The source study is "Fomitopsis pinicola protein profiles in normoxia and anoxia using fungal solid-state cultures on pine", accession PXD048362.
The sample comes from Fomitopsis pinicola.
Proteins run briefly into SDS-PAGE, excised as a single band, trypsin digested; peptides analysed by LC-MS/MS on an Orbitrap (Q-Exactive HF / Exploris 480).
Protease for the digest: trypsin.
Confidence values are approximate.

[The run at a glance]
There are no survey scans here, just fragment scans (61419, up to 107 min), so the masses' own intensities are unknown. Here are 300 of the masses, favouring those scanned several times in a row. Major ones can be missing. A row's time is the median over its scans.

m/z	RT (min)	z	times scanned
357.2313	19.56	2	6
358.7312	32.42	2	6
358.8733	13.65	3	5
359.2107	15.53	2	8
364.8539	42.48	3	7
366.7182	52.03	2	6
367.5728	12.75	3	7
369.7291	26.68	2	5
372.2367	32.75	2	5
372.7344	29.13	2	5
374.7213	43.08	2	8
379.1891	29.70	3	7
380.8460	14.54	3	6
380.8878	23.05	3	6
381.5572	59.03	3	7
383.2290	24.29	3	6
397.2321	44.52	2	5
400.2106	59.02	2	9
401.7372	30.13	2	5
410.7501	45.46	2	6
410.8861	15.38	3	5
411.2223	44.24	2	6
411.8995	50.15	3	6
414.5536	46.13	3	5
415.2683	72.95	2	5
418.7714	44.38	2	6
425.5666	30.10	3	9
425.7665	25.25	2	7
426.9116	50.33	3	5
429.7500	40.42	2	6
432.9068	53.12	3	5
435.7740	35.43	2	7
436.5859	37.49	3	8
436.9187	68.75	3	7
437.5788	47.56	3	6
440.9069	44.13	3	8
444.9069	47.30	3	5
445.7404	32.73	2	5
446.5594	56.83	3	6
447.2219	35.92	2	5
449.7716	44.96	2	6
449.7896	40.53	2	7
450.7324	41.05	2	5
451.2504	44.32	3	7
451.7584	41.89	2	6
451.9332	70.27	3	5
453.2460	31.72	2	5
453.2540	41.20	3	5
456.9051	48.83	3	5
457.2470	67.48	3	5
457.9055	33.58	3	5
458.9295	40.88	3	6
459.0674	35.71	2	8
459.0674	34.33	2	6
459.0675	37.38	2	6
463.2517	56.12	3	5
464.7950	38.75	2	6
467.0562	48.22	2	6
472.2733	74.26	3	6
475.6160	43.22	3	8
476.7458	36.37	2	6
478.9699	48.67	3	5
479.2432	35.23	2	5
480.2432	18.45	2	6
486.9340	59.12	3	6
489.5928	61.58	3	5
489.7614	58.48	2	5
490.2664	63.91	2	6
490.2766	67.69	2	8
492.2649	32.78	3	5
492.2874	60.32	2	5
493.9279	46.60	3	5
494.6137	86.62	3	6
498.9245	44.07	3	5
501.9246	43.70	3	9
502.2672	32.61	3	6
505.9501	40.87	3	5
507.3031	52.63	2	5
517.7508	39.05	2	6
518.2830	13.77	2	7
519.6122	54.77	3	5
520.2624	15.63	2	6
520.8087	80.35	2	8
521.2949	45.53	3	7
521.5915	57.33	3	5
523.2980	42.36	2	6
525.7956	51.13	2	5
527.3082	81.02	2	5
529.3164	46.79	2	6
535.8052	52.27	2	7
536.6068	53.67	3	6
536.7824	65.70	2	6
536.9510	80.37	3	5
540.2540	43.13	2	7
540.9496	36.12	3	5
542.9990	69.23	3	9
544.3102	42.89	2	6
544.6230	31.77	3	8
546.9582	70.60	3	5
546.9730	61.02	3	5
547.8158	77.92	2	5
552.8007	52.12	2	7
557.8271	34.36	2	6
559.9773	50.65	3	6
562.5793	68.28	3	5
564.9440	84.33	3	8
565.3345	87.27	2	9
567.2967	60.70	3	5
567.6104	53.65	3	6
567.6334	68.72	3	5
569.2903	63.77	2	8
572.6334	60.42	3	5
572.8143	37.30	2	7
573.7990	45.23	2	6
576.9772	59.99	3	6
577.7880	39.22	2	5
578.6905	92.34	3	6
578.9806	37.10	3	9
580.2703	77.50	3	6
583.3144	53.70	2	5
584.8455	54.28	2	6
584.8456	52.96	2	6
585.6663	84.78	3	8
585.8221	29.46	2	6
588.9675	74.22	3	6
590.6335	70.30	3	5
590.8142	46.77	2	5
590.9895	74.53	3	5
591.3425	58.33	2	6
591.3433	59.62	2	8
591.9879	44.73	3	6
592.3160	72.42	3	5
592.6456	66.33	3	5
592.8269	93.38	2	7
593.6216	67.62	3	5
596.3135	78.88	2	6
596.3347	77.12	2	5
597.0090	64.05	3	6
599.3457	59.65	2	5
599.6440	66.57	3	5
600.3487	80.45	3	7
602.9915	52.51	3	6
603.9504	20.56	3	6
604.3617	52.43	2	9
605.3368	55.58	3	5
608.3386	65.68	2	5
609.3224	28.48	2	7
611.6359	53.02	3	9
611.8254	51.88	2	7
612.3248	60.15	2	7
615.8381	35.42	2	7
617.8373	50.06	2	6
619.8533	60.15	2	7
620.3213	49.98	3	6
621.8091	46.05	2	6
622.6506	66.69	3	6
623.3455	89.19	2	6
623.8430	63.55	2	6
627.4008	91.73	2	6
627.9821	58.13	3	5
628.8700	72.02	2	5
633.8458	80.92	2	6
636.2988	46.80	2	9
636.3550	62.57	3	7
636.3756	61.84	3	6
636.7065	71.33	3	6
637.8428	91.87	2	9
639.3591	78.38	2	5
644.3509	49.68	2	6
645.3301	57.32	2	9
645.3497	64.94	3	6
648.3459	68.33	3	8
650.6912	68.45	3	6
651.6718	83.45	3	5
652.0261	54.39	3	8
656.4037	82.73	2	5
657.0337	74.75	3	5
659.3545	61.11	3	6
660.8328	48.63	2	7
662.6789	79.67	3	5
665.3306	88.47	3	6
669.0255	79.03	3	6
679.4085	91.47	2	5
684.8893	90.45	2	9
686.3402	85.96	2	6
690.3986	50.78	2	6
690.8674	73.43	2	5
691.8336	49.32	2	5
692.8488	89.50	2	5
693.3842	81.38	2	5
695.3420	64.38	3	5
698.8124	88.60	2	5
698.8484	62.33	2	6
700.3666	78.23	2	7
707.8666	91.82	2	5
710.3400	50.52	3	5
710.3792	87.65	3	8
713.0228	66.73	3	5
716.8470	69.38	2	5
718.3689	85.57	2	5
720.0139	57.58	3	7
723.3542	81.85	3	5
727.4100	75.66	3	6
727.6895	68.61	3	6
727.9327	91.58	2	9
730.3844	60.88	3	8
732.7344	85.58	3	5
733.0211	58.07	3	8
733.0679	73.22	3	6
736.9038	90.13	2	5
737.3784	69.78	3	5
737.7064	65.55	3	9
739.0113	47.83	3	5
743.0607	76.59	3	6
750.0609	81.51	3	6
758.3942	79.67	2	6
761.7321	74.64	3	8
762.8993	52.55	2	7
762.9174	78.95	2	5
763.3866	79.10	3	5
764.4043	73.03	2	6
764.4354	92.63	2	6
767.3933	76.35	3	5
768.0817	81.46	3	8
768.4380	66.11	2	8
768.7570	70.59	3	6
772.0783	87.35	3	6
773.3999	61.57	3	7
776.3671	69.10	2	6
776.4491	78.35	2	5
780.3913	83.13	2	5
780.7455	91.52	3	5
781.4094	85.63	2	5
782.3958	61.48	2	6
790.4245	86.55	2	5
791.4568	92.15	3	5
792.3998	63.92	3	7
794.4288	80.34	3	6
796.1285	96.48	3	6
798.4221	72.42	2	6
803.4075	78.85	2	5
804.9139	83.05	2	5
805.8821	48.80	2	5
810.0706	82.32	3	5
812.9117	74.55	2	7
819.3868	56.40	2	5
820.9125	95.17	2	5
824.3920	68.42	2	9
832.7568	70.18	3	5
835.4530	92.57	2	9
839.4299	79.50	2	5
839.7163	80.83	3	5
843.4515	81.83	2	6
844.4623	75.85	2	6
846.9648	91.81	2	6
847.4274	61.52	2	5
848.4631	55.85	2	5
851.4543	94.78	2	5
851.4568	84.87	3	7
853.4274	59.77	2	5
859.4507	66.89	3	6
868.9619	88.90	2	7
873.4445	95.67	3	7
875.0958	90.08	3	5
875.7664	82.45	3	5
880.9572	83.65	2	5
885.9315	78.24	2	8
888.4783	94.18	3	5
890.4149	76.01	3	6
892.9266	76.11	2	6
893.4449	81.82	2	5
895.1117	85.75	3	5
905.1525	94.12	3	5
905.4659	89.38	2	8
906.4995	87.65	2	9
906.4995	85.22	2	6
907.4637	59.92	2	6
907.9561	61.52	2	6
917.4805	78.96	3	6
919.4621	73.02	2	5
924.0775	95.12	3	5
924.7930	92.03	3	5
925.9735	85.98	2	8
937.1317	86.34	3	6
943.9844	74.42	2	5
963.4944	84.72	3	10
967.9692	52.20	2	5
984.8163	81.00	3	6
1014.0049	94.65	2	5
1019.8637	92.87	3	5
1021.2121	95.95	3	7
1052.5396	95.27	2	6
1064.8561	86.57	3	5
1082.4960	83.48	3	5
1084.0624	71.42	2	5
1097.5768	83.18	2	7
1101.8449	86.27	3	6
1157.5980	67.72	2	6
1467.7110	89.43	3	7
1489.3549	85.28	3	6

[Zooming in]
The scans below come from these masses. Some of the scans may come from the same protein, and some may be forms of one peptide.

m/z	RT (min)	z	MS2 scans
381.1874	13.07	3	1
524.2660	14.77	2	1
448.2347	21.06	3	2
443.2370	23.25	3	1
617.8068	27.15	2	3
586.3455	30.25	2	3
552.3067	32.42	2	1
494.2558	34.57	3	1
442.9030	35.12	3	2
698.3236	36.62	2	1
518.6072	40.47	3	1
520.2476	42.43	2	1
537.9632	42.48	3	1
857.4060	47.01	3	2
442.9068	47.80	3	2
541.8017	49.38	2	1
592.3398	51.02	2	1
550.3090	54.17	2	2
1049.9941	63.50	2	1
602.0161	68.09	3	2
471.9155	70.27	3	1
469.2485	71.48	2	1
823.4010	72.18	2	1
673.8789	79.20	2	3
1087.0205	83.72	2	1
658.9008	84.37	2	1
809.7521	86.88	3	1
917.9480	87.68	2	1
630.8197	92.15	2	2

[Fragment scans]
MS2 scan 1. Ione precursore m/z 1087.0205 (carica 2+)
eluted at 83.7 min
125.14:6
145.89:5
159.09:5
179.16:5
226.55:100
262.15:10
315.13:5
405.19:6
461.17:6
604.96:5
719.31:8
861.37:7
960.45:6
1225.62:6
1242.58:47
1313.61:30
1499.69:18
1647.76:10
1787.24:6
Peak annotations:
159.09,immonium W
262.15,y2
315.13,GGEA internal
861.37,y7
960.45,y8
1242.58,y11
1313.61,y12
1499.69,y13
Peptide: LVGGEAFWAPNAVTYGYDSR
Confidence in the match: 90%
Source protein: Glutamine synthetase (FOMPIDRAFT_1056087, S8DIF7, Fomitopsis schrenkii)

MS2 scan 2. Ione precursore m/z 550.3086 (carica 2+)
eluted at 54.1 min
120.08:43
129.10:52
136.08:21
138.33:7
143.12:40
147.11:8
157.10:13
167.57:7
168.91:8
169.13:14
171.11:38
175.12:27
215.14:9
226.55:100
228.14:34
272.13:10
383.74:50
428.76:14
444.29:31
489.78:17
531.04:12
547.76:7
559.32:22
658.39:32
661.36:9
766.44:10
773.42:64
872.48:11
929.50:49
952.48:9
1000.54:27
Peak annotations:
129.10,GV-CO internal
143.12,a2
157.10,GV internal
171.11,b2
175.12,y1
228.14,b3
272.13,GVD internal
444.29,y4
559.32,y5
658.39,y6
773.42,y7
872.48,y8
929.50,y9
1000.54,y10
Peptide: VAGVDVDGVLR
Confidence in the match: 99%
Source protein: Glutamine synthetase (FOMPIDRAFT_1056087, S8DIF7, Fomitopsis schrenkii)

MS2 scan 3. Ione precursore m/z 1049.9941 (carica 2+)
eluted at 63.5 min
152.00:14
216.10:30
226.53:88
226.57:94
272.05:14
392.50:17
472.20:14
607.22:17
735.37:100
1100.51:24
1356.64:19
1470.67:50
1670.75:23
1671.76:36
Peak annotations:
216.10,b2
735.37,y7
1100.51,y10
1356.64,y13
1470.67,y15
1670.75,y17
1671.76,y17 M+1
Peptide: NTGGVSLGGGAQYSDPFTGASR
Confidence in the match: 90%
Source protein: Phospholipase A-2-activating protein (FOMPIDRAFT_1038034, S8E0D1, Fomitopsis schrenkii)

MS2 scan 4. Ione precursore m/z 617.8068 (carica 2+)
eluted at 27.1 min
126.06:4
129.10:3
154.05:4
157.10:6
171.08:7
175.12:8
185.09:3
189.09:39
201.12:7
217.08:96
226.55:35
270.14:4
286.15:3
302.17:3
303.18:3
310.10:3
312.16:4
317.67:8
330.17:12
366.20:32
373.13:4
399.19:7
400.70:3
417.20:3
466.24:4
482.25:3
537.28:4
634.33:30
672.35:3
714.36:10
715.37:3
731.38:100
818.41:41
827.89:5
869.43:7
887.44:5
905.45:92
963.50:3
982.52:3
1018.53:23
Peak annotations:
157.10,SP-CO internal
175.12,y1
185.09,SP internal
189.09,a2
201.12,IS internal
217.08,b2
302.17,a3
303.18,y3
312.16,b3-H2O
317.67,y6++
330.17,b3
366.20,y7++
399.19,b4-H2O
400.70,y8-H2O++
417.20,b4
466.24,y4
537.28,y5
634.33,y6
714.36,y7-NH3
731.38,y7
818.41,y8
887.44,y9-H2O
905.45,y9
1018.53,y10
Peptide: SEISSPPAYGAR
Confidence in the match: 99%
Source protein: Aspartate aminotransferase (FOMPIDRAFT_1021172, S8EM07, Fomitopsis schrenkii)

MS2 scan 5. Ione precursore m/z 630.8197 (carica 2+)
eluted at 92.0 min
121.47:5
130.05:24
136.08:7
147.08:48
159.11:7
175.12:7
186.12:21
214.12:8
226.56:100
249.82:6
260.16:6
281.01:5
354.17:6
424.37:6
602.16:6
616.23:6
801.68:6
Peak annotations:
130.05,y1-NH3
147.08,y1
186.12,a2
214.12,b2
260.16,y2
Peptide: NVSSEIEELIQ
Confidence in the match: 90%
Source protein: Phospholipase A-2-activating protein (FOMPIDRAFT_1038034, S8E0D1, Fomitopsis schrenkii)

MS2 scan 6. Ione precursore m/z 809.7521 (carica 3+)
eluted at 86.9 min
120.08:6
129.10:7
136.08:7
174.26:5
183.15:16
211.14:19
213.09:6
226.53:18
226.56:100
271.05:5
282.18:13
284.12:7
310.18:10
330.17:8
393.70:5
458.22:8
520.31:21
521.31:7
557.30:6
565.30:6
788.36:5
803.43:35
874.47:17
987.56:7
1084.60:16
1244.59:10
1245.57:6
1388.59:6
Peak annotations:
129.10,y1-H2O
136.08,immonium Y
183.15,PL-CO internal
211.14,PL internal
213.09,b2-H2O
282.18,PLA internal
284.12,PAD internal
310.18,y2
330.17,b3
458.22,b4
520.31,y4
557.30,b5
565.30,PLAPAD internal
803.43,y7
874.47,y8
987.56,y9
1084.60,y10
1244.59,b10
Peptide: [Acetyl]-STVQVEKWEDVPLAPADPIYK
Confidence in the match: 99%
Source protein: Aspartate aminotransferase (FOMPIDRAFT_1021172, S8EM07, Fomitopsis schrenkii)

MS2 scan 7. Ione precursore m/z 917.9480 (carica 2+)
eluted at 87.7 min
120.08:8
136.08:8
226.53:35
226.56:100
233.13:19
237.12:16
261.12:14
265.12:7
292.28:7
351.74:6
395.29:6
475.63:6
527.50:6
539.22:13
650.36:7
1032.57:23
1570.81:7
Peak annotations:
120.08,immonium F
136.08,immonium Y
237.12,a2
265.12,b2
539.22,PYYD internal
650.36,y6
1032.57,y10
1570.81,y14
Peptide: TYPYYDPATIGLAFDK
Confidence in the match: 60%
Source protein: Aspartate aminotransferase (FOMPIDRAFT_1021172, S8EM07, Fomitopsis schrenkii), if the peptide is right

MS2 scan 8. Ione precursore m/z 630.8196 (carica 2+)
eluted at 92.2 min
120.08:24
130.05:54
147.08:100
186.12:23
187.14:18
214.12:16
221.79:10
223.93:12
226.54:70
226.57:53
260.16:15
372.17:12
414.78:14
Same precursor as scan 5 and at about the same time. The peaks in common include scan 5's b2, y1 and y2.
Peak annotations:
130.05,y1-NH3
147.08,y1
186.12,a2
214.12,b2
260.16,y2
372.17,EIE internal
Peptide: NVSSEIEELIQ
Confidence in the match: 90%
Source protein: Phospholipase A-2-activating protein (FOMPIDRAFT_1038034, S8E0D1, Fomitopsis schrenkii)

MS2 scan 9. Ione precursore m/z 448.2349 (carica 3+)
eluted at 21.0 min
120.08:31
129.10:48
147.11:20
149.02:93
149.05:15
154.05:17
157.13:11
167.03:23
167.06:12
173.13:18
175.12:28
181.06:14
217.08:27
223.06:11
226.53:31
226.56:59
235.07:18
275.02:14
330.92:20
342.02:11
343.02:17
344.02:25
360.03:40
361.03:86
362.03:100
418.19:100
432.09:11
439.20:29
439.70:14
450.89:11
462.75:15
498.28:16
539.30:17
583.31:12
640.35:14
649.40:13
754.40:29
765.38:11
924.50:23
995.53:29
Peak annotations:
173.13,a2
175.12,y1
462.75,y8++
498.28,y9++
539.30,y4
640.35,y5
754.40,y6
924.50,y8
995.53,y9
Peptide: ISM[Oxidation]AGLNTHNIR
Confidence in the match: 99%
Source protein: Aspartate aminotransferase (FOMPIDRAFT_1021172, S8EM07, Fomitopsis schrenkii)

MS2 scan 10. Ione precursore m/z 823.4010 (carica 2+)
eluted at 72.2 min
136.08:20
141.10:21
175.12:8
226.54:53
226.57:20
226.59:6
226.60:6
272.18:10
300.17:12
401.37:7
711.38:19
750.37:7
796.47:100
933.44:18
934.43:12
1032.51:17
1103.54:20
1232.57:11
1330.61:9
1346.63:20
Peak annotations:
175.12,y1
272.18,a2
300.17,b2
933.44,y7
1032.51,y8
1103.54,y9
1346.63,y11
Peptide: LWNEAVTNWEVER
Confidence in the match: 99%
Source protein: Glutamine synthetase (FOMPIDRAFT_1056087, S8DIF7, Fomitopsis schrenkii)

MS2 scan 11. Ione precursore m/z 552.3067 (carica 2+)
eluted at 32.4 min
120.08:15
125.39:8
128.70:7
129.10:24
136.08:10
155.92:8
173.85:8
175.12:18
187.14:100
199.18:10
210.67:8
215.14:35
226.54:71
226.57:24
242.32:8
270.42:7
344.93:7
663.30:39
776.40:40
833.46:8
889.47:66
Peak annotations: none
Peptide: no peptide assigned

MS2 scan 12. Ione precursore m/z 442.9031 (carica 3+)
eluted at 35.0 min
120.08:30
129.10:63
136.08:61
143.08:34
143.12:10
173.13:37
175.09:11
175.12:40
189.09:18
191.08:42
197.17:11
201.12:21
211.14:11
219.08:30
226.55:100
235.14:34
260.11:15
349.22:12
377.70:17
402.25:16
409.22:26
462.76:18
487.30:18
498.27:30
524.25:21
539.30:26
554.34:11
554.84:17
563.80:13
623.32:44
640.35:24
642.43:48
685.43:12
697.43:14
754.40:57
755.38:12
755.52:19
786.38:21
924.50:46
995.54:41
Relative to scan 9, the neutral mass is about 16.00 Da lighter. Recurring here: that scan's y1, y4, y5, y6, y8, y8++, y9 and y9++.
Peak annotations:
173.13,a2
175.12,y1
201.12,b2
260.11,MAG internal
377.70,y6++
402.25,y3
462.76,y8++
498.27,y9++
539.30,y4
563.80,y10++
640.35,y5
754.40,y6
924.50,y8
995.54,y9
Peptide: ISMAGLNTHNIR
Confidence in the match: 99%
Source protein: Aspartate aminotransferase (FOMPIDRAFT_1021172, S8EM07, Fomitopsis schrenkii)

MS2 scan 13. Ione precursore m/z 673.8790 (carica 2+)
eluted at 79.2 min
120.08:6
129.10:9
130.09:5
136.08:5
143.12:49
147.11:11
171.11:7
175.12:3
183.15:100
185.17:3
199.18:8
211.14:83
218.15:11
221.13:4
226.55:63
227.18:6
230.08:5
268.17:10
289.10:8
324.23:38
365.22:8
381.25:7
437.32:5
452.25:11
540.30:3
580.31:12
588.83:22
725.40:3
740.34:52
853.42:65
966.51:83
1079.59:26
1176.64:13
Peak annotations:
120.08,immonium F
129.10,y1-H2O
130.09,y1-NH3
143.12,a2
147.11,y1
171.11,b2
183.15,IP-CO internal
199.18,LL-CO internal
211.14,IP internal
218.15,y2
227.18,LL internal
268.17,b3
289.10,C[Carbamidomethyl]Q internal
324.23,IPL internal
365.22,y3
381.25,b4
437.32,IPLL internal
452.25,y4
540.30,y9++
580.31,y5
588.83,y10++
725.40,PLLIC[Carbamidomethyl]Q internal
740.34,y6
853.42,y7
966.51,y8
1079.59,y9
1176.64,y10
Peptide: GIPLLIC[Carbamidomethyl]QSFAK
Confidence in the match: 99%
Source protein: Aspartate aminotransferase (FOMPIDRAFT_1021172, S8EM07, Fomitopsis schrenkii)

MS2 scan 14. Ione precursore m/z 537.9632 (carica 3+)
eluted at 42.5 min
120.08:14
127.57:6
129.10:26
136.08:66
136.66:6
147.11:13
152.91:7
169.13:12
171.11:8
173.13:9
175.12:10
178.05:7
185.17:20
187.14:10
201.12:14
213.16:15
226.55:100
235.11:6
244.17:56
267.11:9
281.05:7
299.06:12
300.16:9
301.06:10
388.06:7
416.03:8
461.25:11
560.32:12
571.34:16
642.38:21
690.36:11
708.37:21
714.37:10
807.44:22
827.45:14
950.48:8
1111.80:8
Peak annotations:
129.10,y1-H2O
136.08,immonium Y
147.11,y1
185.17,a2
213.16,b2
235.11,YA internal
244.17,y2
300.16,AVE internal
571.34,y5
642.38,y6
690.36,b6-H2O
708.37,b6
807.44,b7
Peptide: VLEHTQVYAVEVPK
Confidence in the match: 99%
Source protein: DnaJ-domain-containing protein (FOMPIDRAFT_1038836, S8DLY2, Fomitopsis schrenkii)

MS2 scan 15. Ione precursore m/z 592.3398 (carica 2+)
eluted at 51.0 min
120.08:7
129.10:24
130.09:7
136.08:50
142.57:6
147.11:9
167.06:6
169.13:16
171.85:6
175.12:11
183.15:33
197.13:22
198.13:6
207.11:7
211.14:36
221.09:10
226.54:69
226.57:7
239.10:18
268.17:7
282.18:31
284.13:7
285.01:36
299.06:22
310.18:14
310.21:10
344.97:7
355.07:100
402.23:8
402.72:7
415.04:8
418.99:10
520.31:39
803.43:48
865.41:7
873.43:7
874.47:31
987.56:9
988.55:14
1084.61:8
Against scan 6, the neutral mass is about 1243.57 Da lighter. Shared peaks include scan 6's y2, y4, y7, y8, y9 and y10.
Peak annotations:
129.10,y1-H2O
130.09,y1-NH3
136.08,immonium Y
147.11,y1
169.13,a2
197.13,b2
198.13,b2 M+1
282.18,PLA internal
284.13,PAD internal
310.18,y2
310.21,b3
402.23,y7++
520.31,y4
803.43,y7
874.47,y8
987.56,y9
1084.61,y10
Peptide: VPLAPADPIYK
Confidence in the match: 99%
Source protein: Aspartate aminotransferase (FOMPIDRAFT_1021172, S8EM07, Fomitopsis schrenkii)

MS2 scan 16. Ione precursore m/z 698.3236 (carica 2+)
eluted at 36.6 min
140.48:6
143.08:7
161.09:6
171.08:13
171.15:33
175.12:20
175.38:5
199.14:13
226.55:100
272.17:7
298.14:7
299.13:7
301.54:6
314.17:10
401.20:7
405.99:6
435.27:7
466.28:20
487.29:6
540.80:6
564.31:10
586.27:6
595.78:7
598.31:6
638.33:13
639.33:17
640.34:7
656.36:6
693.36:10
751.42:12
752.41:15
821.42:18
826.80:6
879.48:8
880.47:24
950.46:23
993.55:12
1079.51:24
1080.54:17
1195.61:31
Peak annotations:
161.09,a2
171.08,b2-H2O
175.12,y1
299.13,b3-H2O
435.27,y3
564.31,y4
693.36,y5
821.42,y6
950.46,y7
1079.51,y8
Peptide: STQEEQEEFLR
Confidence in the match: 99%
Source protein: Uncharacterized protein (FOMPIDRAFT_79941, S8DYG7, Fomitopsis schrenkii)

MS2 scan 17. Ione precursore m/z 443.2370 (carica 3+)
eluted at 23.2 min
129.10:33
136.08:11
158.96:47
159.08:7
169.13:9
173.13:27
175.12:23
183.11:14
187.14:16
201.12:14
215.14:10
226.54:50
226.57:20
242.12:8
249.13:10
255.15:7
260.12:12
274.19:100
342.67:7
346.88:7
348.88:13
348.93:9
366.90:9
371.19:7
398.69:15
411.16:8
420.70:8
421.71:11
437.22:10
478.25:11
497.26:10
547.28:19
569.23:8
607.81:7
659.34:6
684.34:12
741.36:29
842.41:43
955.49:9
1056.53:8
Peak annotations:
159.08,SA internal
173.13,a2
175.12,y1
183.11,b2-H2O
187.14,TL-CO internal
201.12,b2
215.14,TL internal
242.12,SAT-H2O internal
260.12,SAT internal
274.19,y2
342.67,y6++
371.19,y7++
411.16,HSAD internal
421.71,y8++
478.25,y9++
547.28,y5
607.81,y12++
684.34,y6
741.36,y7
842.41,y8
955.49,y9
1056.53,y10
Peptide: LSATLTGHSADVR
Confidence in the match: 99%
Source protein: Phospholipase A-2-activating protein (FOMPIDRAFT_1038034, S8E0D1, Fomitopsis schrenkii)

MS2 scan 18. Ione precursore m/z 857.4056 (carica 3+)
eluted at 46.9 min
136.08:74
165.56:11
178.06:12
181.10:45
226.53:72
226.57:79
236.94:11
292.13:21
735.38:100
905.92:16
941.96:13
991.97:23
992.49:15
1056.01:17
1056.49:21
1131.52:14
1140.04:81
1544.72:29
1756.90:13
Peak annotations:
136.08,immonium Y
292.13,b2
735.38,y7
905.92,y17++
991.97,y19++
1056.01,y20++
1131.52,y22-NH3++
1140.04,y22++
Peptide: YQPAQTAGGNRGQEYVDPFTGASR
Confidence in the match: 60%
Source protein: Phospholipase A-2-activating protein (FOMPIDRAFT_1038034, S8E0D1, Fomitopsis schrenkii), if the peptide is right

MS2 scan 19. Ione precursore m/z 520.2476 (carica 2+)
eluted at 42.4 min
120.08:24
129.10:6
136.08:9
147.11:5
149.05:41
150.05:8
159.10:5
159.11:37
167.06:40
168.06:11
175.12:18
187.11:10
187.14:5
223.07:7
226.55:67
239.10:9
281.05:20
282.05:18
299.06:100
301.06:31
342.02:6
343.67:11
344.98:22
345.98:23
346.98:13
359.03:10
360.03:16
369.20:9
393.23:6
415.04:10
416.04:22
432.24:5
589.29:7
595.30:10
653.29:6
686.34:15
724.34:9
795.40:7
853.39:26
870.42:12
Peak annotations:
120.08,immonium F
159.11,a2
175.12,y1
187.11,b2
393.23,y3
595.30,y5
724.34,y6
853.39,y7
Peptide: SVEEAMFAR
Confidence in the match: 99%
Source protein: Uncharacterized protein (FOMPIDRAFT_79941, S8DYG7, Fomitopsis schrenkii)
Likely co-fragmented peptide: FPTLTEPSPGYHGR, charge 3, m/z 520.26; its peaks: y3 369.20, y5 589.29, y6 686.34, y8 870.42

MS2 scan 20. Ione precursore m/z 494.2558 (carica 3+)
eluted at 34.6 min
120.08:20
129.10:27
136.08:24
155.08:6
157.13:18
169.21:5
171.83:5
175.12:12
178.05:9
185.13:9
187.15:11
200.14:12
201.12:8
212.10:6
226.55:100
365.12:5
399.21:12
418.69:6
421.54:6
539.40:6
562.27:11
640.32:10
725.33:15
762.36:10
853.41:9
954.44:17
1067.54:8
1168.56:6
Peak annotations:
136.08,immonium Y
157.13,a2
175.12,y1
185.13,b2
399.21,y3
418.69,y6-NH3++
562.27,y4
725.33,y5
954.44,y7
1067.54,y8
1168.56,y9
Peptide: LAQTLTQYYHSR
Confidence in the match: 99%
Source protein: Uncharacterized protein (FOMPIDRAFT_79941, S8DYG7, Fomitopsis schrenkii)

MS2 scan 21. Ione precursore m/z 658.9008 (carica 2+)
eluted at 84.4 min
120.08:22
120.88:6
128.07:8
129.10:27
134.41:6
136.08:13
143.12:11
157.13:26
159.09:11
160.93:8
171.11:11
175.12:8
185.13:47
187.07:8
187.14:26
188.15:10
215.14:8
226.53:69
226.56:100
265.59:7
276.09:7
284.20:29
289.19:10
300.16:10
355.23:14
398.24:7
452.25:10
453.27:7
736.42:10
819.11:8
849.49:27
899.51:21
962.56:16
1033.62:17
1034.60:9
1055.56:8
Peak annotations:
129.10,y1-H2O
136.08,immonium Y
157.13,a2
185.13,b2
284.20,b3
289.19,y3
355.23,b4
398.24,LGNL internal
452.25,y4
849.49,y8
962.56,y9
1033.62,y10
Peptide: ALVALGNLLYAAK
Confidence in the match: 99%
Source protein: Phospholipase A-2-activating protein (FOMPIDRAFT_1038034, S8E0D1, Fomitopsis schrenkii)

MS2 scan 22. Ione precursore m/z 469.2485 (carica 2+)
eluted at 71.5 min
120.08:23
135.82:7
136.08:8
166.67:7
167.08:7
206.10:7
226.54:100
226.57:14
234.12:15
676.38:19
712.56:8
Peak annotations:
120.08,immonium F
234.12,a2
676.38,y6
Peptide: FNPFSAVR
Confidence in the match: 60%
Source protein: Peptidase C14 caspase domain-containing protein (FOMPIDRAFT_1054612, S8DNM9, Fomitopsis schrenkii), if the peptide is right

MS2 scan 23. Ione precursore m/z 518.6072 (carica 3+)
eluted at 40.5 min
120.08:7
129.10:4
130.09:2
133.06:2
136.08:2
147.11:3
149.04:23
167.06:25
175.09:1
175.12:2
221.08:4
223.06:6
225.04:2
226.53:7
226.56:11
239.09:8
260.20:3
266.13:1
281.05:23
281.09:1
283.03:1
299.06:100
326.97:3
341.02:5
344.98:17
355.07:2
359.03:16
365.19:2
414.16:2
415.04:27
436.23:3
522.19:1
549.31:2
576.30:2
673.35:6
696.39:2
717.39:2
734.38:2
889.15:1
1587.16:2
Peak annotations:
120.08,immonium F
129.10,y1-H2O
130.09,y1-NH3
147.11,y1
260.20,y2
266.13,b3
365.19,b4
436.23,b5
549.31,b6
576.30,y5
673.35,y6
696.39,b7
Peptide: AGHVALFNAPNSDIK
Confidence in the match: 90%
Source protein: Uncharacterized protein (FOMPIDRAFT_79941, S8DYG7, Fomitopsis schrenkii)

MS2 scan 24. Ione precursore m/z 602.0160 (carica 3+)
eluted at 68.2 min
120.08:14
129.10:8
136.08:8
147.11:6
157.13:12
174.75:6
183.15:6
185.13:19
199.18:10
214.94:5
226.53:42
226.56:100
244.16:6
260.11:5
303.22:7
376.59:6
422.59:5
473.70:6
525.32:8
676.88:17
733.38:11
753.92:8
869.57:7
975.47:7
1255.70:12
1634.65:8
Peak annotations:
157.13,a2
185.13,b2
303.22,y2
676.88,y12++
733.38,y6
753.92,y14++
1255.70,y11
Peptide: LALPGPPIAQLSVEDKR
Confidence in the match: 90%
Source protein: Glutamine synthetase (FOMPIDRAFT_1056087, S8DIF7, Fomitopsis schrenkii)

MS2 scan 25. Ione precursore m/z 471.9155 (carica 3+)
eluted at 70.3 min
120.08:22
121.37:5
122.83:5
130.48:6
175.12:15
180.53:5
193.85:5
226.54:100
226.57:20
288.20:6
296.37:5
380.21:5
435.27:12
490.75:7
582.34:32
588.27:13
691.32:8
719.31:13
Peak annotations:
120.08,immonium F
175.12,y1
288.20,y2
435.27,y3
582.34,y4
588.27,b5
691.32,a6
719.31,b6
Peptide: SRETNMLFFLR
Confidence in the match: 85%
Also possible: SRETNMIFFLR - 15%
Leucine and isoleucine cannot be told apart here.
Source protein: Phospholipase A-2-activating protein (FOMPIDRAFT_1038034, S8E0D1, Fomitopsis schrenkii)

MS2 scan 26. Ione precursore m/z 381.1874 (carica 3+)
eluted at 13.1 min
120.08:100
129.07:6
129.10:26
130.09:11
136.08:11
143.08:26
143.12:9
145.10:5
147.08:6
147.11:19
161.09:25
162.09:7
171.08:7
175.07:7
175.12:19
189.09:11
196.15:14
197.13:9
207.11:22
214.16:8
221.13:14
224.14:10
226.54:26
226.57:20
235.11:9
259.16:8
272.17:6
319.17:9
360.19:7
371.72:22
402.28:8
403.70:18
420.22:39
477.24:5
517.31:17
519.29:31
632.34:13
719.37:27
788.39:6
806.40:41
Peak annotations:
120.08,immonium F
129.10,y1-H2O
130.09,y1-NH3
147.08,SS-CO internal
147.11,y1
161.09,a2
171.08,b2-H2O
175.07,SS internal
189.09,b2
207.11,FS-CO internal
235.11,FS internal
259.16,y4++
360.19,y6++
402.28,y3
403.70,y7++
477.24,y8++
517.31,y4
632.34,y5
719.37,y6
788.39,y7-H2O
806.40,y7
Peptide: STFSSDDRVK
Confidence in the match: 99%
Source protein: Phospholipase A-2-activating protein (FOMPIDRAFT_1038034, S8E0D1, Fomitopsis schrenkii)

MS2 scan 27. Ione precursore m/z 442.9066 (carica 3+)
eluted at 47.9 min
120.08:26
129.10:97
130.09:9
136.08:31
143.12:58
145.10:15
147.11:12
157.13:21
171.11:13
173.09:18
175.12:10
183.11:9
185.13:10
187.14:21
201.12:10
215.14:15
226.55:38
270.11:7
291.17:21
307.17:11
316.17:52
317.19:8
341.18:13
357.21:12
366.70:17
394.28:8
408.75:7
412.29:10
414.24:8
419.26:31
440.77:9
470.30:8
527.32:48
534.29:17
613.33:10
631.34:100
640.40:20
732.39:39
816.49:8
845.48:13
Peak annotations:
120.08,immonium F
136.08,immonium Y
175.12,y1
408.75,y7++
816.49,y7
Peptide: YFAESLDKVVR
Confidence in the match: 60%
Source protein: Aspartate aminotransferase (FOMPIDRAFT_1021172, S8EM07, Fomitopsis schrenkii), if the peptide is right

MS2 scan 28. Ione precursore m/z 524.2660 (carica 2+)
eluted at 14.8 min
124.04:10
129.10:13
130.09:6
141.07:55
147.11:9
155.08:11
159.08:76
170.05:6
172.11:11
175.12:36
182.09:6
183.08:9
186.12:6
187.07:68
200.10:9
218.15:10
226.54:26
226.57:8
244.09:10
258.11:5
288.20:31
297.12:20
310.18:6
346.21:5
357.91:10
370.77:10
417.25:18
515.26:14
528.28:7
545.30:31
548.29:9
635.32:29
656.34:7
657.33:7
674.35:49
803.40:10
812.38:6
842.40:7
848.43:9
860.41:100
Peak annotations:
129.10,y1-H2O
130.09,y1-NH3
147.11,y1
172.11,a2
182.09,b2-H2O
183.08,b2-NH3
200.10,b2
218.15,y2
297.12,b3-NH3
346.21,y3
515.26,prec-H2O++
548.29,y5
635.32,y6
848.43,y8
Peptide: QANVSAMQAK
Confidence in the match: 98%
Source protein: Phospholipase A-2-activating protein (FOMPIDRAFT_1038034, S8E0D1, Fomitopsis schrenkii)
Likely co-fragmented peptide: GEGEEQELR, charge 2, m/z 523.74; its peaks: y1 175.12, b2 187.07, b3 244.09, y2 288.20, y3 417.25, y4 545.30, y5 674.35, y6 803.40, y7 860.41

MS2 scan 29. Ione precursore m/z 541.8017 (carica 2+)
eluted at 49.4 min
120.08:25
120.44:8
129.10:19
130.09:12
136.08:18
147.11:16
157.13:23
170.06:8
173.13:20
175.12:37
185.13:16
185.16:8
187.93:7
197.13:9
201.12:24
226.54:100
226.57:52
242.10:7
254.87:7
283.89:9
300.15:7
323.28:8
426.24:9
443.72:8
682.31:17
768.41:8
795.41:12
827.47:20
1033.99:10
Peak annotations: none
Peptide: not identified

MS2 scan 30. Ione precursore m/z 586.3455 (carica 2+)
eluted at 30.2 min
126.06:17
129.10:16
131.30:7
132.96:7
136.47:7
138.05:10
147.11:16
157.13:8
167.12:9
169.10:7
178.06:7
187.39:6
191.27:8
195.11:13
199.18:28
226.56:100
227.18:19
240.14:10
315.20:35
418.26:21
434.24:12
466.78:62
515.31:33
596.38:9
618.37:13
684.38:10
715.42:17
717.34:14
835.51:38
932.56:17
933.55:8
Peak annotations:
129.10,y1-H2O
147.11,y1
167.12,PP-CO internal
169.10,AP internal
195.11,PP internal
240.14,b3
315.20,y3
418.26,y9++
434.24,b5
466.78,y10++
515.31,y11++
596.38,y6
835.51,y9
932.56,y10
Peptide: AAPPPAAPAIPAK
Confidence in the match: 99%
Source protein: Phospholipase A-2-activating protein (FOMPIDRAFT_1038034, S8E0D1, Fomitopsis schrenkii)

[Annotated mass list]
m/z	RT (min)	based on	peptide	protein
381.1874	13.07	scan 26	STFSSDDRVK	Phospholipase A-2-activating protein (S8E0D1)
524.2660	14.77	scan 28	QANVSAMQAK	Phospholipase A-2-activating protein (S8E0D1)
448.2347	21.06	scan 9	ISM[Oxidation]AGLNTHNIR	Aspartate aminotransferase (S8EM07)
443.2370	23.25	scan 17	LSATLTGHSADVR	Phospholipase A-2-activating protein (S8E0D1)
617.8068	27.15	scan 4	SEISSPPAYGAR	Aspartate aminotransferase (S8EM07)
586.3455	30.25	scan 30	AAPPPAAPAIPAK	Phospholipase A-2-activating protein (S8E0D1)
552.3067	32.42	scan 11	not assigned	-
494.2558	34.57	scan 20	LAQTLTQYYHSR	Uncharacterized protein (S8DYG7)
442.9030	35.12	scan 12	ISMAGLNTHNIR	Aspartate aminotransferase (S8EM07)
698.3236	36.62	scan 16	STQEEQEEFLR	Uncharacterized protein (S8DYG7)
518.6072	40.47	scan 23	AGHVALFNAPNSDIK	Uncharacterized protein (S8DYG7)
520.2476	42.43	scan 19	SVEEAMFAR	Uncharacterized protein (S8DYG7)
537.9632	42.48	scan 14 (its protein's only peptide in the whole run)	VLEHTQVYAVEVPK	DnaJ-domain-containing protein (S8DLY2) (rests on one peptide)
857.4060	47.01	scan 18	YQPAQTAGGNRGQEYVDPFTGASR (uncertain)	Phospholipase A-2-activating protein (S8E0D1), if the peptide is right
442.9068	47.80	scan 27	YFAESLDKVVR (uncertain)	Aspartate aminotransferase (S8EM07), if the peptide is right
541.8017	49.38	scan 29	not assigned	-
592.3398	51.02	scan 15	VPLAPADPIYK	Aspartate aminotransferase (S8EM07)
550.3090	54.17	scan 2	VAGVDVDGVLR	Glutamine synthetase (S8DIF7)
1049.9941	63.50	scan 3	NTGGVSLGGGAQYSDPFTGASR	Phospholipase A-2-activating protein (S8E0D1)
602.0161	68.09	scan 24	LALPGPPIAQLSVEDKR	Glutamine synthetase (S8DIF7)
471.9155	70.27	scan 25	SRETNMLFFLR	Phospholipase A-2-activating protein (S8E0D1)
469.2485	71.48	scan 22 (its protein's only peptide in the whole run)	FNPFSAVR (uncertain)	Peptidase C14 caspase domain-containing protein (S8DNM9), if the peptide is right (rests on one peptide)
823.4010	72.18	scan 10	LWNEAVTNWEVER	Glutamine synthetase (S8DIF7)
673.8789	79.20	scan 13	GIPLLIC[Carbamidomethyl]QSFAK	Aspartate aminotransferase (S8EM07)
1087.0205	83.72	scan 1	LVGGEAFWAPNAVTYGYDSR	Glutamine synthetase (S8DIF7)
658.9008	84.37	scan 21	ALVALGNLLYAAK	Phospholipase A-2-activating protein (S8E0D1)
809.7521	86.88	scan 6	[Acetyl]-STVQVEKWEDVPLAPADPIYK	Aspartate aminotransferase (S8EM07)
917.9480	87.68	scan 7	TYPYYDPATIGLAFDK (uncertain)	Aspartate aminotransferase (S8EM07), if the peptide is right
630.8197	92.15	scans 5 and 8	NVSSEIEELIQ	Phospholipase A-2-activating protein (S8E0D1)

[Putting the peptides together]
- Scans 1, 2, 10 and 24: 4 peptides of Glutamine synthetase (FOMPIDRAFT_1056087, S8DIF7, Fomitopsis schrenkii). These scans cover residues 29-39, 337-356, 405-421 and 470-482 of its 487 residues.
- Scans 3, 5, 8, 17, 21, 25, 26, 28 and 30: 8 peptides of Phospholipase A-2-activating protein (FOMPIDRAFT_1038034, S8E0D1, Fomitopsis schrenkii). These scans cover residues 5-17, 441-462, 522-534, 546-555, 677-687, 772-784 and 807-827 of its 827 residues. Scan 18 may belong here too.
- Scans 4, 6, 9, 12, 13 and 15: 5 peptides of Aspartate aminotransferase (FOMPIDRAFT_1021172, S8EM07, Fomitopsis schrenkii). These scans cover residues 2-22, 248-259, 294-305 and 389-400 of its 414 residues. Scans 7 and 27 may belong here too.
- Scans 16, 19, 20 and 23: 4 peptides of Uncharacterized protein (FOMPIDRAFT_79941, S8DYG7, Fomitopsis schrenkii). These scans cover residues 626-637, 863-877, 936-944 and 965-975 of its 1358 residues.